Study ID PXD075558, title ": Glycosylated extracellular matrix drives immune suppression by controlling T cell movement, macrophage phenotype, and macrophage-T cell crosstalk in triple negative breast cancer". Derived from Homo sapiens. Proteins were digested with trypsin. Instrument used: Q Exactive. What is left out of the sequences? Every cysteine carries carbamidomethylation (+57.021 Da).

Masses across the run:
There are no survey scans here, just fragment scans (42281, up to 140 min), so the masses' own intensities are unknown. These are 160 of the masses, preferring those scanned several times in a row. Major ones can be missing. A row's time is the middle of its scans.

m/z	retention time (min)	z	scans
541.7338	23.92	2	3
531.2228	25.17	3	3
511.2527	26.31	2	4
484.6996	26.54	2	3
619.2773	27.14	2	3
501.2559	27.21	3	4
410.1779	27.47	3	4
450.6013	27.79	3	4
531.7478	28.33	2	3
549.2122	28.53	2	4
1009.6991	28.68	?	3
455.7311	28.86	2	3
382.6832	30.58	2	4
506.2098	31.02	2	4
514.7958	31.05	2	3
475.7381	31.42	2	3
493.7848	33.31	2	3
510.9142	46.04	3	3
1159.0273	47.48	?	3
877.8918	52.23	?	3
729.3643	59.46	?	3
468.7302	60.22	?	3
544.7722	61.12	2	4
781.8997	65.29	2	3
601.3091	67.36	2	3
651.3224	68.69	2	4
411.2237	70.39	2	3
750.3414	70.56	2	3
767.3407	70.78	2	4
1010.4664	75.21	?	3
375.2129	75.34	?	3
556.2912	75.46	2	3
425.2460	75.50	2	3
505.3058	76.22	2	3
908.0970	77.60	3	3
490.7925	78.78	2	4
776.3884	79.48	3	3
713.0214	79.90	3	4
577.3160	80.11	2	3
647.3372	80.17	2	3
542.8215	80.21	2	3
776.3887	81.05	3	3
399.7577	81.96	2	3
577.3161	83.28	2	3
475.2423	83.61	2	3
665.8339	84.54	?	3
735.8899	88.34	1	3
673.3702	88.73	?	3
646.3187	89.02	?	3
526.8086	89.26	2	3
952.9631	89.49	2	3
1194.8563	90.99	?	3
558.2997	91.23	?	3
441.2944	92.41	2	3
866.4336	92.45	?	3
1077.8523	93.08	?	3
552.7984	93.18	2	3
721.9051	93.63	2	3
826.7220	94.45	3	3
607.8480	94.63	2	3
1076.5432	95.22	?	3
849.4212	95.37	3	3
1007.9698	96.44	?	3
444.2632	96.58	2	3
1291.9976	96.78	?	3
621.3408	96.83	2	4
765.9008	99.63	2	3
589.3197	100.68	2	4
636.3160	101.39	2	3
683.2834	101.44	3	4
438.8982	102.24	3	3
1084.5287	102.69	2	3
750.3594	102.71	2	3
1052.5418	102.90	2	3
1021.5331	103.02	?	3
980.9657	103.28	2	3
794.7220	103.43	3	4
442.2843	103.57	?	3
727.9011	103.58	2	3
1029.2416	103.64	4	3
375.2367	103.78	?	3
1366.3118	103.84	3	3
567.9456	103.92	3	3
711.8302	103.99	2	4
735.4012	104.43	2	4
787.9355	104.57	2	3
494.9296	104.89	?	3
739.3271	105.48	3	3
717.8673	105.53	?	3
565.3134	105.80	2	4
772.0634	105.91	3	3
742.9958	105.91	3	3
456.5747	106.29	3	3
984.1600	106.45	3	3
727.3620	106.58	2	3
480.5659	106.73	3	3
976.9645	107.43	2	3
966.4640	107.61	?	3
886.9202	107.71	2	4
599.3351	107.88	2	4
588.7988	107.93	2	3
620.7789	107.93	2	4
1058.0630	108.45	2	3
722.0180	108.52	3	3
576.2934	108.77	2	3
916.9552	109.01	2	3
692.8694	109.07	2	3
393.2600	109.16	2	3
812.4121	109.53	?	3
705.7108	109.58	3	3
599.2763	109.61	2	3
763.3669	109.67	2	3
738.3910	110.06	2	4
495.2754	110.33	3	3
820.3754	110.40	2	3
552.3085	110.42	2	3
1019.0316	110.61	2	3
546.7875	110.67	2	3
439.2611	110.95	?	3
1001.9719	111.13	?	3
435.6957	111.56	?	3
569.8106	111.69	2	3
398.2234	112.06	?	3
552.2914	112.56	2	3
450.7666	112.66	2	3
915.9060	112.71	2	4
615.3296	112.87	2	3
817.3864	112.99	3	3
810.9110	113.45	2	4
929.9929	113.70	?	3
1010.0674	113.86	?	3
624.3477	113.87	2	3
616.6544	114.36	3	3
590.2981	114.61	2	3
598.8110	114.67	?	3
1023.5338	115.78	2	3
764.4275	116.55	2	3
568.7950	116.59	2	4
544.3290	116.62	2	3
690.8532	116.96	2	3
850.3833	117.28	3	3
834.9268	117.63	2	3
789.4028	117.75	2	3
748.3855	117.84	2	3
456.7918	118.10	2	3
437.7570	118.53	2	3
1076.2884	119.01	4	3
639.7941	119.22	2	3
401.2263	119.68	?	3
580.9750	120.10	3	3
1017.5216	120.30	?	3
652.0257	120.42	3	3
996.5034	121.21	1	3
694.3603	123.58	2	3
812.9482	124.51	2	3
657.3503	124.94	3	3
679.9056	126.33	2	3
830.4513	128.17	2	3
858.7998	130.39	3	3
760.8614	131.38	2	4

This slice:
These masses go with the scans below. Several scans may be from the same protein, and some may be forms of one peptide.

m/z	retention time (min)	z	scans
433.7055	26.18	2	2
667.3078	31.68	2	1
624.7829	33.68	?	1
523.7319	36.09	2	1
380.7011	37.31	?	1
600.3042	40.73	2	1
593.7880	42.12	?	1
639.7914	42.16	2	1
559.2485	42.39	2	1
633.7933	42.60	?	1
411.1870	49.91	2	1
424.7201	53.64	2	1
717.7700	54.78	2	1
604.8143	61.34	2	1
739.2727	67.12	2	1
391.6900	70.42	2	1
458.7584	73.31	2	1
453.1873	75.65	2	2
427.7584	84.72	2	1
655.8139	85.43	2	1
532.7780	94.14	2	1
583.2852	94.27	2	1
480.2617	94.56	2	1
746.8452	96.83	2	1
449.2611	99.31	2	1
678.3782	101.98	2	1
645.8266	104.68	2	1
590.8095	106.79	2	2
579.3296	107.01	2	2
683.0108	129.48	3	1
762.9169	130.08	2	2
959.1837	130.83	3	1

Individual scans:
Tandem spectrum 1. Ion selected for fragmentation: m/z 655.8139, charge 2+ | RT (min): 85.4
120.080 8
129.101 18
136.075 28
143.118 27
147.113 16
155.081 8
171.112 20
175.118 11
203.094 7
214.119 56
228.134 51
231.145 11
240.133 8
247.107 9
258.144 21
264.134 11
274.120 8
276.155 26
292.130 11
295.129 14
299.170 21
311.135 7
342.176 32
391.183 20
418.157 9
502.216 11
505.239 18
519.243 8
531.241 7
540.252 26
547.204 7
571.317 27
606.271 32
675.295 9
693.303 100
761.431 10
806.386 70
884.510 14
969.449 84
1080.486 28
Possible identities: {"(+43.01)-AVQYLSSQDEK": "strong"}
Protein: Plakophilin-1 (PKP1, Q13835)
Peaks accounted for: 147.113: y1; 276.155: y2; 391.183: y3; 519.243: y4; 606.271: y5; 693.303: y6; 806.386: y7; 969.449: y8; 214.119: b2; 342.176: b3; 505.239: b4; 129.101: y1-H2O; 258.144: y2-H2O; 502.216: y4-NH3; 295.129: y5-NH3(2+); 675.295: y6-H2O; 1080.486: y9-NH3; 540.252: y9-H2O(2+); 228.134: internal VQ; 264.134: internal QY-CO; 292.130: internal QY; 418.157: internal SSQD; 136.075: Y immonium

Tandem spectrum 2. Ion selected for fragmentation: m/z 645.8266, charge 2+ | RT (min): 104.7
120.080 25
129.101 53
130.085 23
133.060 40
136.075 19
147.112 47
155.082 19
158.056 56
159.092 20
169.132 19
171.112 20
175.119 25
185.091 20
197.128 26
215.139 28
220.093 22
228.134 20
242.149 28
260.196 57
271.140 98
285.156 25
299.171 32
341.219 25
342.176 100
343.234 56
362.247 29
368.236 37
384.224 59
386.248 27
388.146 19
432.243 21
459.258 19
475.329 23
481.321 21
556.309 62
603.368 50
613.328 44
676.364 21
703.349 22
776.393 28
Possible identities: {"(+43.01)-NILMYGPPGTGK": "strong"}
Protein: ATPase family AAA domain-containing protein 3A (ATAD3A, Q9NVI7)
Peaks accounted for: 147.112: y1; 459.258: y5; 556.309: y6; 613.328: y7; 776.393: y8; 158.056: b1; 271.140: b2; 384.224: b3; 129.101: y1-H2O; 130.085: y1-NH3; 136.075: Y immonium

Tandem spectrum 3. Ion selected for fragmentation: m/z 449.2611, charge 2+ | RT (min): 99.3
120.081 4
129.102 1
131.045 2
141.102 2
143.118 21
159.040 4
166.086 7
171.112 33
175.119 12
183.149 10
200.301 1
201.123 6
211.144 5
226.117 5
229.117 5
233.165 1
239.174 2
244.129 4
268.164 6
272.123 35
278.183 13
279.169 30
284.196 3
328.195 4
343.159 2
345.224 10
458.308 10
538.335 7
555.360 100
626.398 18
Possible identities: {"(+43.01)-DLAPIGIR": "strong"}
Protein: 3-hydroxyacyl-CoA dehydrogenase type-2 (HSD17B10, Q99714)
Peaks accounted for: 175.119: y1; 345.224: y3; 458.308: y4; 555.360: y5; 278.183: y5(2+); 626.398: y6; 159.040: b1; 272.123: b2; 343.159: b3; 328.195: y3-NH3; 538.335: y5-NH3; 131.045: a1; 244.129: a2; 143.118: internal IG-CO; 171.112: internal IG; 183.149: internal PI-CO; 211.144: internal PI; 268.164: internal PIG; 284.196: internal IGI

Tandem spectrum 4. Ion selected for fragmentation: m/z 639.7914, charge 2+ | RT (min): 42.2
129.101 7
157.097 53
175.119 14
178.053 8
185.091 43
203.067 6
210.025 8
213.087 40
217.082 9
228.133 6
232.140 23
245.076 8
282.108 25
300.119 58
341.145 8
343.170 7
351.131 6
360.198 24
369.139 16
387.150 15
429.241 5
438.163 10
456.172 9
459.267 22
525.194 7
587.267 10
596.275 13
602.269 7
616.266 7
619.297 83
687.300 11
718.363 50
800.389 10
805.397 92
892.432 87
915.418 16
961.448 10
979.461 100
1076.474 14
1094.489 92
Possible identities: {"SPDSSSVCVQGR": "very strong"}
Protein: A disintegrin and metalloproteinase with thrombospondin motifs 4 (ADAMTS4, O75173)
Peaks accounted for: 175.119: y1; 232.140: y2; 360.198: y3; 459.267: y4; 619.297: y5; 718.363: y6; 805.397: y7; 892.432: y8; 979.461: y9; 1094.489: y10; 596.275: y11(2+); 185.091: b2; 300.119: b3; 387.150: b4; 343.170: y3-NH3; 602.269: y5-NH3; 961.448: y9-H2O; 1076.474: y10-H2O; 587.267: y11-H2O(2+); 282.108: b3-H2O; 369.139: b4-H2O; 456.172: b5-H2O; 157.097: a2; 203.067: internal DS; 213.087: internal PD; 228.133: internal VQ

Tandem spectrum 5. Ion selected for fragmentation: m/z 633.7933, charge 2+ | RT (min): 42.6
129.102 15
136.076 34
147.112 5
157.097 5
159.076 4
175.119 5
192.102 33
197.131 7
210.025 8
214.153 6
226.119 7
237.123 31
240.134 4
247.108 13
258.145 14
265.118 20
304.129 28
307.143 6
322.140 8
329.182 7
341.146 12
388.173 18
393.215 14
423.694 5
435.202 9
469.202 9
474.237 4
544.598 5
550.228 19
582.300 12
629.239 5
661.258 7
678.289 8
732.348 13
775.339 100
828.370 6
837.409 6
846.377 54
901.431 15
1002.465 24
Possible identities: {"YTGVAPQDQCK": "very strong"}
Protein: A disintegrin and metalloproteinase with thrombospondin motifs 4 (ADAMTS4, O75173)
Peaks accounted for: 147.112: y1; 307.143: y2; 435.202: y3; 550.228: y4; 678.289: y5; 775.339: y6; 388.173: y6(2+); 846.377: y7; 423.694: y7(2+); 1002.465: y9; 265.118: b2; 322.140: b3; 129.102: y1-H2O; 661.258: y5-NH3; 828.370: y7-H2O; 247.108: b2-H2O; 304.129: b3-H2O; 474.237: b5-H2O; 237.123: a2; 157.097: internal GV; 159.076: internal TG; 226.119: internal PQ; 240.134: internal TGV-H2O; 258.145: internal TGV; 329.182: internal TGVA; 341.146: internal PQD; 469.202: internal PQDQ; 629.239: internal PQDQC; 136.076: Y immonium

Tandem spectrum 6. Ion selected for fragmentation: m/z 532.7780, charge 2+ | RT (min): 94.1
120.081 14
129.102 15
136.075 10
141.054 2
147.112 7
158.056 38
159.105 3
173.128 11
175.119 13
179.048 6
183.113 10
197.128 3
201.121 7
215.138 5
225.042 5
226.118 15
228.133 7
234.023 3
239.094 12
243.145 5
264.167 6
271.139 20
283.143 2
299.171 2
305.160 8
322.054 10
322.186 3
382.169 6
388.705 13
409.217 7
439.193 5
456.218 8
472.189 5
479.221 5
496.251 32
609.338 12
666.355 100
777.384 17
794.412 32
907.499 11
Possible identities: {"(+43.01)-NLQGISSFR": "strong"}
Protein: Collagen alpha-2(VI) chain (COL6A2, P12110)
Peaks accounted for: 175.119: y1; 322.186: y2; 409.217: y3; 496.251: y4; 609.338: y5; 666.355: y6; 794.412: y7; 907.499: y8; 158.056: b1; 271.139: b2; 456.218: b4; 305.160: y2-NH3; 479.221: y4-NH3; 777.384: y7-NH3; 388.705: y7-H2O(2+); 382.169: b3-NH3; 439.193: b4-NH3; 243.145: a2; 173.128: internal IS-CO; 183.113: internal IS-H2O; 201.121: internal IS; 299.171: internal LQG; 120.081: F immonium

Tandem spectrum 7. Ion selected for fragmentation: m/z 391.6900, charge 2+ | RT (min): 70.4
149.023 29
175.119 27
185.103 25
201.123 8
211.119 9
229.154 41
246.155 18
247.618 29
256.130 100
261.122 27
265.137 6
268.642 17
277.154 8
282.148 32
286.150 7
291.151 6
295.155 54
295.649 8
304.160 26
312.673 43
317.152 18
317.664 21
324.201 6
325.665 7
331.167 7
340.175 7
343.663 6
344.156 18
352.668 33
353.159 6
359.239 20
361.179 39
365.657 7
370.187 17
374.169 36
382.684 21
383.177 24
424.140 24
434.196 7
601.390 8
Possible identities: none found

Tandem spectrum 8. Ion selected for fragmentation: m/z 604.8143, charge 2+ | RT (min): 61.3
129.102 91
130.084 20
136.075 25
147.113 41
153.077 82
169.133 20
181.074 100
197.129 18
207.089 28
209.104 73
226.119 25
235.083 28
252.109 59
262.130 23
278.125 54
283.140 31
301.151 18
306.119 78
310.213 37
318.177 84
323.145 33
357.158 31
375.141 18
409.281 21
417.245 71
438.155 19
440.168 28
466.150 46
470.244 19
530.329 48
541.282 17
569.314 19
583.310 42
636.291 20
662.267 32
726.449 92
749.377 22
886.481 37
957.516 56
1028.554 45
Possible identities: {"(+43.01)-HAACPVLVGNK": "strong"}
Protein: Prolyl 4-hydroxylase subunit alpha-1 (P4HA1, P13674)
Peaks accounted for: 147.113: y1; 318.177: y3; 417.245: y4; 530.329: y5; 726.449: y7; 886.481: y8; 957.516: y9; 1028.554: y10; 181.074: b1; 252.109: b2; 323.145: b3; 129.102: y1-H2O; 130.084: y1-NH3; 301.151: y3-NH3; 153.077: a1; 169.133: internal PV-CO; 197.129: internal PV; 310.213: internal PVL; 357.158: internal CPV; 409.281: internal PVLV; 470.244: internal CPVL

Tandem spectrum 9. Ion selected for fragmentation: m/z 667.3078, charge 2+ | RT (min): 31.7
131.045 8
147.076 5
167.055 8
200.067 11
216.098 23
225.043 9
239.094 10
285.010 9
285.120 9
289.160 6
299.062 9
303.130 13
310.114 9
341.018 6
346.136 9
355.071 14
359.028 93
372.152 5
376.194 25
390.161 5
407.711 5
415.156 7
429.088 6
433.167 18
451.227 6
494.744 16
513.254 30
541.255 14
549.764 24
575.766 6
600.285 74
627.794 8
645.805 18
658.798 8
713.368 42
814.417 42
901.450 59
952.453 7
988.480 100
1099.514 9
Possible identities: {"(+43.01)-SSQSSTLSHSNR": "strong"}
Protein: Plakophilin-1 (PKP1, Q13835)
Peaks accounted for: 289.160: y2; 376.194: y3; 513.254: y4; 600.285: y5; 713.368: y6; 814.417: y7; 407.711: y7(2+); 901.450: y8; 451.227: y8(2+); 988.480: y9; 494.744: y9(2+); 131.045: b1; 346.136: b3; 433.167: b4; 1099.514: y10-NH3; 549.764: y10-H2O(2+); 200.067: b2-H2O; 415.156: b4-H2O; 658.798: parent-NH3(2+); 216.098: internal SQ; 285.120: internal SQS-H2O; 303.130: internal SQS; 390.161: internal SQSS

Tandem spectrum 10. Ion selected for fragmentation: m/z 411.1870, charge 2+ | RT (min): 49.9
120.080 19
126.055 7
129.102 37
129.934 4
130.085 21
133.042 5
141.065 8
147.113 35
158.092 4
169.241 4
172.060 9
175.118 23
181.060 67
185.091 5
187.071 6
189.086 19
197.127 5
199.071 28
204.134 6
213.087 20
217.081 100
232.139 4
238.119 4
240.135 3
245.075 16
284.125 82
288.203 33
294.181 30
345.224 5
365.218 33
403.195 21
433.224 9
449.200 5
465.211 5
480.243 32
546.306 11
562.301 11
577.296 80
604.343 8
Possible identities: {"DEPDAFK": "very strong"}
Protein: Prolyl 4-hydroxylase subunit alpha-1 (P4HA1, P13674)
Peaks accounted for: 147.113: y1; 294.181: y2; 365.218: y3; 480.243: y4; 577.296: y5; 245.075: b2; 129.102: y1-H2O; 130.085: y1-NH3; 217.081: a2; 185.091: internal PD-CO; 187.071: internal DA; 213.087: internal PD; 284.125: internal PDA; 120.080: F immonium

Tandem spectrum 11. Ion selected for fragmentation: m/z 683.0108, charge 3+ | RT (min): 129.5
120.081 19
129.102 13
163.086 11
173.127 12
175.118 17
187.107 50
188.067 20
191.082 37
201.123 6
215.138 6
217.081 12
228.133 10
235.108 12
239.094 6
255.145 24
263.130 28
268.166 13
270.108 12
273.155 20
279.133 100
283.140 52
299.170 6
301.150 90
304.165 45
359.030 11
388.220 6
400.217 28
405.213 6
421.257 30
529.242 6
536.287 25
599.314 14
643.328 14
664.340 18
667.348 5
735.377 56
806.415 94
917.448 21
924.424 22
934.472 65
Possible identities: {"(+43.01)-GSLVQASEANLQAAQDFVR": "strong"}
Protein: Inter-alpha-trypsin inhibitor heavy chain H1 (ITIH1, P19827)
Peaks accounted for: 175.118: y1; 421.257: y3; 536.287: y4; 664.340: y5; 735.377: y6; 806.415: y7; 934.472: y8; 188.067: b2; 301.150: b3; 400.217: b4; 599.314: b6; 917.448: y8-NH3; 283.140: b3-H2O; 273.155: a3; 173.127: internal SL-CO; 201.123: internal SL; 217.081: internal SE; 228.133: internal VQ; 299.170: internal VQA; 120.081: F immonium

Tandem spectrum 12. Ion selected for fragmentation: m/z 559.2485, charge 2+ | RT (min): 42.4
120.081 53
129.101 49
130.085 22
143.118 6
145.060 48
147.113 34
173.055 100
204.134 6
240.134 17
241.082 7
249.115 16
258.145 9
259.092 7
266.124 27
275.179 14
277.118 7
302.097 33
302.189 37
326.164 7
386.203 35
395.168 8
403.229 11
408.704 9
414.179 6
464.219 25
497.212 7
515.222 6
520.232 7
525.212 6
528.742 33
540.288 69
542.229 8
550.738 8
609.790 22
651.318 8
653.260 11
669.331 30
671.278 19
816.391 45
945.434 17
Possible identities: {"(+43.01)-EEFEHQQK": "strong"}
Protein: Heat shock cognate 71 kDa protein (HSPA8, P11142)
Peaks accounted for: 147.113: y1; 403.229: y3; 540.288: y4; 669.331: y5; 816.391: y6; 408.704: y6(2+); 945.434: y7; 173.055: b1; 302.097: b2; 129.101: y1-H2O; 130.085: y1-NH3; 258.145: y2-NH3; 386.203: y3-NH3; 651.318: y5-H2O; 326.164: y5-H2O(2+); 464.219: y7-H2O(2+); 145.060: a1; 550.738: parent-NH3(2+); 266.124: internal HQ; 277.118: internal EF; 395.168: internal EHQ; 414.179: internal FEH; 120.081: F immonium

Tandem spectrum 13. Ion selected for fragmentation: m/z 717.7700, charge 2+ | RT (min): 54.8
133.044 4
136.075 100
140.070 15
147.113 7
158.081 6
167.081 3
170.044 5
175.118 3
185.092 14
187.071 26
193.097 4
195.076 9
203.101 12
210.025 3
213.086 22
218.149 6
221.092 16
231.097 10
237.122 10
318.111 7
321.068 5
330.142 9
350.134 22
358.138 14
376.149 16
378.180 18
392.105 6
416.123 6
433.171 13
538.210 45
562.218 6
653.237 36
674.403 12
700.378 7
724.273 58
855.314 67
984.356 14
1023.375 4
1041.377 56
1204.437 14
Possible identities: {"ETYGEMADCCAK": "very strong"}
Protein: Albumin (ALB, P02768)
Peaks accounted for: 147.113: y1; 218.149: y2; 378.180: y3; 538.210: y4; 653.237: y5; 724.273: y6; 855.314: y7; 984.356: y8; 1041.377: y9; 1204.437: y10; 231.097: b2; 1023.375: y9-H2O; 213.086: b2-H2O; 376.149: b3-H2O; 433.171: b4-H2O; 562.218: b5-H2O; 203.101: a2; 187.071: internal GE; 193.097: internal YG-CO; 221.092: internal YG; 318.111: internal GEM; 321.068: internal CC; 350.134: internal YGE; 392.105: internal CCA; 133.044: C(cam) immonium; 136.075: Y immonium

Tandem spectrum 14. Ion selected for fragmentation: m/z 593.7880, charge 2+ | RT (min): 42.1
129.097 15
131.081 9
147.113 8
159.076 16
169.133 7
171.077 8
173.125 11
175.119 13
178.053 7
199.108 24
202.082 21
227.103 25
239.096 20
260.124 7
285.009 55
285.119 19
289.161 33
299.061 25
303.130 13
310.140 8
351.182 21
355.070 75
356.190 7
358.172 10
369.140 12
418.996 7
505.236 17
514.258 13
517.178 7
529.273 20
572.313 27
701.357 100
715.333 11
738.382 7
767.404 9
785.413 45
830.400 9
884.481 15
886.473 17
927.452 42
Possible identities: {"SATPEPVTDNR": "very strong"}
Protein: Isoform 3 of Regulation of nuclear pre-mRNA domain-containing protein 2 (RPRD2, Q5VT52-3) (or a close relative)
Peaks accounted for: 175.119: y1; 289.161: y2; 505.236: y4; 701.357: y6; 351.182: y6(2+); 830.400: y7; 927.452: y8; 159.076: b2; 260.124: b3; 131.081: a2

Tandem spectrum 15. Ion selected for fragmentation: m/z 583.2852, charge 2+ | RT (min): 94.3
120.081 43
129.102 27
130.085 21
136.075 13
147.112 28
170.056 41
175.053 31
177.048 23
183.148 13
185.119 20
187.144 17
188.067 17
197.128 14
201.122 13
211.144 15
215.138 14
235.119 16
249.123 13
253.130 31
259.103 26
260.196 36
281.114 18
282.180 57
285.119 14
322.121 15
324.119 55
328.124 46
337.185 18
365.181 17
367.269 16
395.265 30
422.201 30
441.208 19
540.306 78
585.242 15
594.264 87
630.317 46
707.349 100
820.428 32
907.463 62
Possible identities: {"(+43.01)-SGASLLSNMSR": "strong"}
Protein: Plakophilin-1 (PKP1, Q13835)
Peaks accounted for: 594.264: y5; 707.349: y6; 820.428: y7; 907.463: y8; 188.067: b2; 259.103: b3; 170.056: b2-H2O; 328.124: b4-H2O; 441.208: b5-H2O

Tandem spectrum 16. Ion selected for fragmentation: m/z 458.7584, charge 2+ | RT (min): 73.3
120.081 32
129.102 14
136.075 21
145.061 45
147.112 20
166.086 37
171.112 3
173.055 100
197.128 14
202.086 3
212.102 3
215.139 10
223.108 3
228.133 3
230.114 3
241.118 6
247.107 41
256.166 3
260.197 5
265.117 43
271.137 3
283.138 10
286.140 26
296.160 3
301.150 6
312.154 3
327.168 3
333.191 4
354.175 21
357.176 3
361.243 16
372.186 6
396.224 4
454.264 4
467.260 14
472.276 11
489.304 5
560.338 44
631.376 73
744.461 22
Possible identities: {"(+43.01)-ELAAQTIK": "strong"}
Protein: Inter-alpha-trypsin inhibitor heavy chain H1 (ITIH1, P19827)
Peaks accounted for: 147.112: y1; 260.197: y2; 361.243: y3; 489.304: y4; 560.338: y5; 631.376: y6; 744.461: y7; 173.055: b1; 286.140: b2; 357.176: b3; 129.102: y1-H2O; 472.276: y4-NH3; 145.061: a1; 197.128: internal TI-H2O; 212.102: internal QT-H2O; 215.139: internal TI; 230.114: internal QT; 256.166: internal LAA; 271.137: internal AAQ; 283.138: internal AQT-H2O; 301.150: internal AQT; 372.186: internal AAQT

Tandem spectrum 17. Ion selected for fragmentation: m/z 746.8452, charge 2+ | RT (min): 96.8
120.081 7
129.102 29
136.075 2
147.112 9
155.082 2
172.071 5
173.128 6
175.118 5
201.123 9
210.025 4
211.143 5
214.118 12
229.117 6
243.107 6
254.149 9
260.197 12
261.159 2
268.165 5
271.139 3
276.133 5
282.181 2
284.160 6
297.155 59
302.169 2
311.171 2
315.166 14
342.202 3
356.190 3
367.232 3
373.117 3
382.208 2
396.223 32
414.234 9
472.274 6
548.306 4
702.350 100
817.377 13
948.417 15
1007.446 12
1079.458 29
Possible identities: {"(+43.01)-AVTVMMDPNSTQR": "strong"}
Protein: Exportin-5 (XPO5, Q9HAV4)
Peaks accounted for: 175.118: y1; 702.350: y6; 817.377: y7; 948.417: y8; 1079.458: y9; 214.118: b2; 315.166: b3; 414.234: b4; 297.155: b3-H2O; 396.223: b4-H2O; 173.128: internal VT-CO; 201.123: internal VT

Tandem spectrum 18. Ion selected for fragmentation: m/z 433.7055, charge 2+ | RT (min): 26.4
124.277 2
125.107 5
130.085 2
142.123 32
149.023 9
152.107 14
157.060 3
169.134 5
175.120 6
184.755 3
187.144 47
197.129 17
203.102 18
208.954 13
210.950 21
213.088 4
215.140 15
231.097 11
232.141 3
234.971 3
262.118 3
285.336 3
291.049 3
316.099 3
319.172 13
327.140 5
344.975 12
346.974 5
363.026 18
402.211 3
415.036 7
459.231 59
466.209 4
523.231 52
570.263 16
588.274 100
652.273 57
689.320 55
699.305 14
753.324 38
Possible identities: {"LTEGM(+15.99)SGR": "very strong"}
Protein: ATPase family AAA domain-containing protein 3A (ATAD3A, Q9NVI7) (or a close relative)
Peaks accounted for: 175.120: y1; 232.141: y2; 319.172: y3; 466.209: y4; 523.231: y5; 262.118: y5(2+); 652.273: y6; 753.324: y7; 215.140: b2; 402.211: y4-CH4SO; 459.231: y5-CH4SO; 588.274: y6-CH4SO; 689.320: y7-CH4SO; 197.129: b2-H2O; 187.144: a2

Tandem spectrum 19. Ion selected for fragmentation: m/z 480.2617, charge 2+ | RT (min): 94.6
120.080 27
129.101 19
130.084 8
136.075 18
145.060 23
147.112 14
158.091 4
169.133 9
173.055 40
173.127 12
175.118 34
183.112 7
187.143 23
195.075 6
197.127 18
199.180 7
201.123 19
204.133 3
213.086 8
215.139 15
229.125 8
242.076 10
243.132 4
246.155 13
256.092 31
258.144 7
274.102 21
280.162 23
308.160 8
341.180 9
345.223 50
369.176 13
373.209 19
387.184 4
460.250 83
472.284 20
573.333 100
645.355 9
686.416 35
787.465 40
Possible identities: {"(+43.01)-ETLIDVAR": "strong"}
Protein: T-complex protein 1 subunit zeta (CCT6A, P40227)
Peaks accounted for: 175.118: y1; 246.155: y2; 345.223: y3; 460.250: y4; 573.333: y5; 686.416: y6; 787.465: y7; 173.055: b1; 274.102: b2; 387.184: b3; 158.091: y1-NH3; 256.092: b2-H2O; 369.176: b3-H2O; 145.060: a1; 187.143: internal TL-CO; 197.127: internal TL-H2O; 215.139: internal TL

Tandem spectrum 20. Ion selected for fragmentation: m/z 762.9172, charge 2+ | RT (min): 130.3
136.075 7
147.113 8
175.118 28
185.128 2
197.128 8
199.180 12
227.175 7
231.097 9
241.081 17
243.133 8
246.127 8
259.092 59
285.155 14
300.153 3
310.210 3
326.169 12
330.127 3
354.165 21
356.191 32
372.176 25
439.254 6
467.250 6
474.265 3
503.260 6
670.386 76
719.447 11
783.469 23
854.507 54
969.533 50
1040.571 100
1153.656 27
Possible identities: {"EELIADALPVLADR": "very strong"}
Protein: Plakophilin-1 (PKP1, Q13835)
Peaks accounted for: 175.118: y1; 474.265: y4; 670.386: y6; 783.469: y7; 854.507: y8; 969.533: y9; 1040.571: y10; 1153.656: y11; 259.092: b2; 372.176: b3; 241.081: b2-H2O; 354.165: b3-H2O; 467.250: b4-H2O; 231.097: a2; 185.128: internal IA; 197.128: internal PV; 199.180: internal LI-CO; 227.175: internal LI; 243.133: internal EL; 300.153: internal IAD; 310.210: internal LPV

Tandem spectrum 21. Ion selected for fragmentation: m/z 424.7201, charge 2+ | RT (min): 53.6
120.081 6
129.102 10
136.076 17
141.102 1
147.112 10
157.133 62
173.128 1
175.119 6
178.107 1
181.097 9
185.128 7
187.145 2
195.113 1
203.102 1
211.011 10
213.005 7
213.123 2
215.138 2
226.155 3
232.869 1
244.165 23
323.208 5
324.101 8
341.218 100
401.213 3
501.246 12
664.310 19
Possible identities: {"AIYCPPK": "very strong"}
Protein: 26S proteasome non-ATPase regulatory subunit 11 (PSMD11, O00231)
Peaks accounted for: 147.112: y1; 244.165: y2; 341.218: y3; 501.246: y4; 664.310: y5; 185.128: b2; 129.102: y1-H2O; 226.155: y2-H2O; 323.208: y3-H2O; 157.133: a2; 195.113: internal PP; 324.101: internal YC; 136.076: Y immonium

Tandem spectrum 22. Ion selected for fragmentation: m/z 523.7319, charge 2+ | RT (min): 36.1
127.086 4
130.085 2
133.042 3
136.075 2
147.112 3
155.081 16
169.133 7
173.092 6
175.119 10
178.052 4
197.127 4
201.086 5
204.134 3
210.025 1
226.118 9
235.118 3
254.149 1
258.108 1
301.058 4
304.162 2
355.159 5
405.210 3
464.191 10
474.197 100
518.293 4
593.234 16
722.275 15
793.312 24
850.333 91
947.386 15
Possible identities: {"VPGAEECER": "very strong"}
Protein: Tumor necrosis factor receptor superfamily member 6B (TNFRSF6B, O95407)
Peaks accounted for: 175.119: y1; 304.162: y2; 464.191: y3; 593.234: y4; 722.275: y5; 793.312: y6; 850.333: y7; 947.386: y8; 474.197: y8(2+); 197.127: b2; 254.149: b3; 169.133: a2; 127.086: internal PG-CO; 155.081: internal PG; 173.092: internal AE-CO; 201.086: internal AE; 226.118: internal PGA; 258.108: internal GAE; 355.159: internal PGAE; 133.042: C(cam) immonium

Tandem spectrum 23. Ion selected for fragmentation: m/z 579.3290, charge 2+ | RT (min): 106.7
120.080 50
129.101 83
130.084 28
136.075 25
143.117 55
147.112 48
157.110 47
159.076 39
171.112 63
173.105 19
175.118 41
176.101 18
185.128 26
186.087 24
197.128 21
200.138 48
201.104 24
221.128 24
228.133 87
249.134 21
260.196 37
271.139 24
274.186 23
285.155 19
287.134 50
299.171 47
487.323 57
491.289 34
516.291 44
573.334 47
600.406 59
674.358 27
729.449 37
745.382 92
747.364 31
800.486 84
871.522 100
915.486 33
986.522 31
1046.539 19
Possible identities: {"TGQAAELGGLLK": "very strong"}
Protein: 26S proteasome non-ATPase regulatory subunit 11 (PSMD11, O00231)
Peaks accounted for: 147.112: y1; 260.196: y2; 487.323: y5; 600.406: y6; 729.449: y7; 800.486: y8; 871.522: y9; 159.076: b2; 287.134: b3; 129.101: y1-H2O; 130.084: y1-NH3; 491.289: y10-H2O(2+); 228.133: internal LGG; 271.139: internal QAA

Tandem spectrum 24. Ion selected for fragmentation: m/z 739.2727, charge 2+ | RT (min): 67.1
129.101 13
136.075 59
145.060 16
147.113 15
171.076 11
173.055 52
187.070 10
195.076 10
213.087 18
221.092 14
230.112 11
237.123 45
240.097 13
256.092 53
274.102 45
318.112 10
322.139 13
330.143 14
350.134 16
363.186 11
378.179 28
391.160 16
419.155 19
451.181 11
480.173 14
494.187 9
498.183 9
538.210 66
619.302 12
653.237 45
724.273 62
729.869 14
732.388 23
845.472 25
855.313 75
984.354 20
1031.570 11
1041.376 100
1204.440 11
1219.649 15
Compared with scan 13, this peptide measures about 43.01 Da heavier. Recurring here: scan 13's y3, y4, y5, y6, y7, y8, y9 and y10. Shifted by that mass: that scan's b2 to 274.102.
Possible identities: {"(+43.01)-ETYGEMADCCAK": "strong"}
Protein: Albumin (ALB, P02768)
Peaks accounted for: 147.113: y1; 378.179: y3; 538.210: y4; 653.237: y5; 724.273: y6; 855.313: y7; 984.354: y8; 1041.376: y9; 1204.440: y10; 173.055: b1; 274.102: b2; 494.187: b4; 129.101: y1-H2O; 256.092: b2-H2O; 419.155: b3-H2O; 145.060: a1; 187.070: internal GE; 221.092: internal YG; 318.112: internal GEM; 322.139: internal TYG; 350.134: internal YGE; 451.181: internal TYGE; 136.075: Y immonium

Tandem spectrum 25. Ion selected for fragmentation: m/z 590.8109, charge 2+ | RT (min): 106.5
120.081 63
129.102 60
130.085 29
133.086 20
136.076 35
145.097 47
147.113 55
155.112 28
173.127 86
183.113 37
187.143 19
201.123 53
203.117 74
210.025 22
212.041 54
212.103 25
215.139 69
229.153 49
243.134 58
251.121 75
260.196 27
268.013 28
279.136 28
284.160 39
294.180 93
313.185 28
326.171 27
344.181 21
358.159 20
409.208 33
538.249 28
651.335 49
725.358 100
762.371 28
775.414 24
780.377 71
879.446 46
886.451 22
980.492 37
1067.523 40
Possible identities: {"ISTVELEDFK": "very strong"}
Protein: Asporin (ASPN, Q9BXN1)
Peaks accounted for: 147.113: y1; 294.180: y2; 409.208: y3; 538.249: y4; 651.335: y5; 326.171: y5(2+); 780.377: y6; 879.446: y7; 980.492: y8; 1067.523: y9; 201.123: b2; 129.102: y1-H2O; 130.085: y1-NH3; 762.371: y6-H2O; 183.113: b2-H2O; 284.160: b3-H2O; 173.127: a2; 215.139: internal EL-CO; 243.134: internal EL; 358.159: internal LED; 120.081: F immonium

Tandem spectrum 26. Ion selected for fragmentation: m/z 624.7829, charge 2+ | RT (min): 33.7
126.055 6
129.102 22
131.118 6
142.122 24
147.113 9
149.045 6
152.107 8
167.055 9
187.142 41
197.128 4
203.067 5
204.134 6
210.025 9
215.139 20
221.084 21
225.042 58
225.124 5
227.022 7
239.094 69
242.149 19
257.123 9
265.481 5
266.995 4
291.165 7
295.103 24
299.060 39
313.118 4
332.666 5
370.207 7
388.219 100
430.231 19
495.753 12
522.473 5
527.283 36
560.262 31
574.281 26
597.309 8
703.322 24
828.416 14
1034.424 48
Possible identities: {"LTSDEEGEPSGK": "very strong"}
Protein: RNA polymerase-associated protein LEO1 (LEO1, Q8WVC0)
Peaks accounted for: 147.113: y1; 204.134: y2; 291.165: y3; 388.219: y4; 574.281: y6; 703.322: y7; 1034.424: y10; 215.139: b2; 129.102: y1-H2O; 370.207: y4-H2O; 197.128: b2-H2O; 187.142: a2

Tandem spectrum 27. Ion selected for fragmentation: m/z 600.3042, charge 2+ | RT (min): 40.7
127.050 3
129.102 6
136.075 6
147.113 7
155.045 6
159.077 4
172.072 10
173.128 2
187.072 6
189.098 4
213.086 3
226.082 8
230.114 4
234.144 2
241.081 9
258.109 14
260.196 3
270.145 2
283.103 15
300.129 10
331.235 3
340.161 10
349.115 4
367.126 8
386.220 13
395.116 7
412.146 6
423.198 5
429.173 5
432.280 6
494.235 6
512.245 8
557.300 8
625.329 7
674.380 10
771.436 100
Possible identities: {"GNQEPGGQTALK": "very strong"}
Protein: Alpha-2-antiplasmin (SERPINF2, P08697)
Peaks accounted for: 147.113: y1; 260.196: y2; 331.235: y3; 432.280: y4; 674.380: y7; 771.436: y8; 386.220: y8(2+); 172.072: b2; 300.129: b3; 429.173: b4; 129.102: y1-H2O; 155.045: b2-NH3; 283.103: b3-NH3; 412.146: b4-NH3; 230.114: internal QT; 258.109: internal QE; 340.161: internal PGGQ; 512.245: internal PGGQTA

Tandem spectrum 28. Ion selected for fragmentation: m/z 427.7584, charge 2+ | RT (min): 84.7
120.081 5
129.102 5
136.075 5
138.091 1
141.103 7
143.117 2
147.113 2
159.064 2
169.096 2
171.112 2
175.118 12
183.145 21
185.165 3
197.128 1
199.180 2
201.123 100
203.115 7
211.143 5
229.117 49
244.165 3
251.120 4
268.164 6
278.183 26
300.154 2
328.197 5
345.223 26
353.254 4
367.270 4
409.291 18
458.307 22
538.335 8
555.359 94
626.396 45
Against scan 3, this peptide measures about 43.01 Da lighter. Shared peaks include scan 3's y1, y3, y4, y5, y5(2+) and y6. Moved by the same mass: that scan's b2 to 229.117, b3 to 300.154.
Possible identities: {"DLAPIGIR": "very strong"}
Protein: 3-hydroxyacyl-CoA dehydrogenase type-2 (HSD17B10, Q99714)
Peaks accounted for: 175.118: y1; 345.223: y3; 458.307: y4; 555.359: y5; 278.183: y5(2+); 626.396: y6; 229.117: b2; 300.154: b3; 328.197: y3-NH3; 538.335: y5-NH3; 201.123: a2; 141.103: internal AP-CO; 143.117: internal IG-CO; 169.096: internal AP; 171.112: internal IG; 211.143: internal PI; 268.164: internal PIG

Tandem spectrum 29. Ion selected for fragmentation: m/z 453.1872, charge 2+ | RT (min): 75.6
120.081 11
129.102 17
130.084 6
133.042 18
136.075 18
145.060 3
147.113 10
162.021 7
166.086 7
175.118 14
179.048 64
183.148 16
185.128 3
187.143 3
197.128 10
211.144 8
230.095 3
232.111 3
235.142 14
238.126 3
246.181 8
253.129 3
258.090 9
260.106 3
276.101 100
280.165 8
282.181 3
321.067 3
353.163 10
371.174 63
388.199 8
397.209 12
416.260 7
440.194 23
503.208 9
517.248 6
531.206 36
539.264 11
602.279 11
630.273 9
Possible identities: {"CPICVPC": "strong"}
Protein: Exportin-5 (XPO5, Q9HAV4) (or a close relative)
Peaks accounted for: 179.048: y1; 276.101: y2; 258.090: b2; 371.174: b3; 531.206: b4; 630.273: b5; 353.163: b3-H2O; 133.042: a1; 230.095: a2; 503.208: a4; 602.279: a5; 183.148: internal PI-CO; 197.128: internal VP; 211.144: internal PI; 232.111: internal CV-CO; 260.106: internal CV

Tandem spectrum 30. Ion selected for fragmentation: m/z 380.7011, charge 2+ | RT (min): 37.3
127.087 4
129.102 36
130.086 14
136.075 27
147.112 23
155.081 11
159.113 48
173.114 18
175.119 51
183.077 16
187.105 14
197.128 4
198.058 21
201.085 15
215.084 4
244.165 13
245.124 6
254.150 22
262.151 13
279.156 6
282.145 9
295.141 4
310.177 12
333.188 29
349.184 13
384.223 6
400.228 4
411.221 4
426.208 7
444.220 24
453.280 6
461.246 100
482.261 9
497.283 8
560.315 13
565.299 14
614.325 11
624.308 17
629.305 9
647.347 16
Possible identities: {"(+42.01)-ASVQASR": "very strong"}
Protein: Interferon regulatory factor 2-binding protein 1 (IRF2BP1, Q8IU81)
Peaks accounted for: 175.119: y1; 262.151: y2; 333.188: y3; 461.246: y4; 560.315: y5; 647.347: y6; 201.085: b2; 245.124: y2-NH3; 444.220: y4-NH3; 183.077: b2-H2O; 282.145: b3-H2O

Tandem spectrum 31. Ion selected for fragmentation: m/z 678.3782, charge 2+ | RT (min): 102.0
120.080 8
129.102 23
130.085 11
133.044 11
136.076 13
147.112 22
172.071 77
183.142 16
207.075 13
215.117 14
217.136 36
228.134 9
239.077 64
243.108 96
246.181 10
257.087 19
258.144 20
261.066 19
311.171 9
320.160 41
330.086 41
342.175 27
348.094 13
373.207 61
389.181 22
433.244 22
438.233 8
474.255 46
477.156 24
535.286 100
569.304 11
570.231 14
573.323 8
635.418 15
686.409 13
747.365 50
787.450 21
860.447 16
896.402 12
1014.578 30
Possible identities: {"(+43.01)-GAAVNLTLVTPEK": "strong"}
Protein: Mitochondrial glutamate carrier 1 (SLC25A22, Q9H936) (or a close relative)
Peaks accounted for: 147.112: y1; 373.207: y3; 474.255: y4; 573.323: y5; 686.409: y6; 787.450: y7; 1014.578: y9; 172.071: b2; 243.108: b3; 342.175: b4; 569.304: b6; 129.102: y1-H2O; 130.085: y1-NH3; 258.144: y2-H2O; 228.134: internal NL

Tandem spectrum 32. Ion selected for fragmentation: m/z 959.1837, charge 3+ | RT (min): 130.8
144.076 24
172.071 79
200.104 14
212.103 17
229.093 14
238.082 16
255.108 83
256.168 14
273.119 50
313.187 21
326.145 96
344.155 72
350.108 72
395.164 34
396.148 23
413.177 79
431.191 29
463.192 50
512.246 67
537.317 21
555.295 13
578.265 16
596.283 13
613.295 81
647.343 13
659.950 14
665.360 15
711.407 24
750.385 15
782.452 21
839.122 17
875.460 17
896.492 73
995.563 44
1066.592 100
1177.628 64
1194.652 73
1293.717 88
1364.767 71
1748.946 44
Possible identities: {"(+43.01)-QTASVTLQAIAAQNAAVQAVNAHSNILK": "weak"}
Protein: MICOS complex subunit MIC60 (IMMT, Q16891), if the peptide is right
Peaks accounted for: 711.407: y6; 782.452: y7; 896.492: y8; 995.563: y9; 1066.592: y10; 1194.652: y11; 1293.717: y12; 1364.767: y13; 1748.946: y17; 172.071: b1; 273.119: b2; 344.155: b3; 431.191: b4; 1177.628: y11-NH3; 255.108: b2-H2O; 326.145: b3-H2O; 413.177: b4-H2O; 512.246: b5-H2O; 613.295: b6-H2O; 144.076: a1; 200.104: internal QA; 313.187: internal LQA

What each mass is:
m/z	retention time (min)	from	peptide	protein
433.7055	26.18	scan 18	LTEGM(+15.99)SGR	ATAD3A (or a close relative)
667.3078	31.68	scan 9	(+43.01)-SSQSSTLSHSNR	PKP1
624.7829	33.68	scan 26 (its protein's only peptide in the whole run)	LTSDEEGEPSGK	LEO1 (rests on one peptide)
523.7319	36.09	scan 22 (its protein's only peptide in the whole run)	VPGAEECER	TNFRSF6B (rests on one peptide)
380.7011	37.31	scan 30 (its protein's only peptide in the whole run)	(+42.01)-ASVQASR	IRF2BP1 (rests on one peptide)
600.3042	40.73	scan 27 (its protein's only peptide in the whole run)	GNQEPGGQTALK	SERPINF2 (rests on one peptide)
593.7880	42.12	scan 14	SATPEPVTDNR	RPRD2 (or a close relative)
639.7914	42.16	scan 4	SPDSSSVCVQGR	ADAMTS4
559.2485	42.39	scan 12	(+43.01)-EEFEHQQK	HSPA8
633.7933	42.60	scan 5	YTGVAPQDQCK	ADAMTS4
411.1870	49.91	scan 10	DEPDAFK	P4HA1
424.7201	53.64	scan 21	AIYCPPK	PSMD11
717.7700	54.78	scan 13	ETYGEMADCCAK	ALB
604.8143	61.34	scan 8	(+43.01)-HAACPVLVGNK	P4HA1
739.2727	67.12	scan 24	(+43.01)-ETYGEMADCCAK	ALB
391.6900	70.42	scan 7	unknown	-
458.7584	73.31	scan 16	(+43.01)-ELAAQTIK	ITIH1
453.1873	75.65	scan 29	CPICVPC	XPO5 (or a close relative)
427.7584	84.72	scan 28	DLAPIGIR	HSD17B10
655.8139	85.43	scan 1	(+43.01)-AVQYLSSQDEK	PKP1
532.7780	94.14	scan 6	(+43.01)-NLQGISSFR	COL6A2
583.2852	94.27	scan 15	(+43.01)-SGASLLSNMSR	PKP1
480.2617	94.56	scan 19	(+43.01)-ETLIDVAR	CCT6A
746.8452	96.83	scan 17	(+43.01)-AVTVMMDPNSTQR	XPO5
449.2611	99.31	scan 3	(+43.01)-DLAPIGIR	HSD17B10
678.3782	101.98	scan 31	(+43.01)-GAAVNLTLVTPEK	SLC25A22 (or a close relative)
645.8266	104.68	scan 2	(+43.01)-NILMYGPPGTGK	ATAD3A
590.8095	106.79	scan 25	ISTVELEDFK	ASPN
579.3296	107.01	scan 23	TGQAAELGGLLK	PSMD11
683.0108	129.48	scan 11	(+43.01)-GSLVQASEANLQAAQDFVR	ITIH1
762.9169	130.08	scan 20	EELIADALPVLADR	PKP1
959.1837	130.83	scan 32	(+43.01)-QTASVTLQAIAAQNAAVQAVNAHSNILK (only a guess)	IMMT, if the peptide is right

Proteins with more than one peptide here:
- Scans 1, 9, 15 and 20: 4 peptides of Plakophilin-1 (PKP1, Q13835). These scans cover residues 56-67, 250-260, 365-378 and 614-624 of its 747 residues.
- Scans 2 and 18: 2 peptides of ATPase family AAA domain-containing protein 3A (ATAD3A, Q9NVI7). These scans cover residues 347-358 and 521-528 of its 586 residues. 1 of the peptides could also come from a close relative.
- Scans 4 and 5: 2 peptides of A disintegrin and metalloproteinase with thrombospondin motifs 4 (ADAMTS4, O75173). These scans cover residues 610-620 and 645-656 of its 837 residues.
- Scans 8 and 10: 2 peptides of Prolyl 4-hydroxylase subunit alpha-1 (P4HA1, P13674). These scans cover residues 436-442 and 500-510 of its 534 residues.
- Scans 11 and 16: 2 peptides of Inter-alpha-trypsin inhibitor heavy chain H1 (ITIH1, P19827). These scans cover residues 215-222 and 342-360 of its 911 residues.
- Scans 17 and 29: 2 peptides of Exportin-5 (XPO5, Q9HAV4). These scans cover residues 16-28 and 44-50 of its 1204 residues. 1 of the peptides could also come from a close relative.
- Scans 21 and 23: 2 peptides of 26S proteasome non-ATPase regulatory subunit 11 (PSMD11, O00231). These scans cover residues 60-71 and 199-205 of its 422 residues.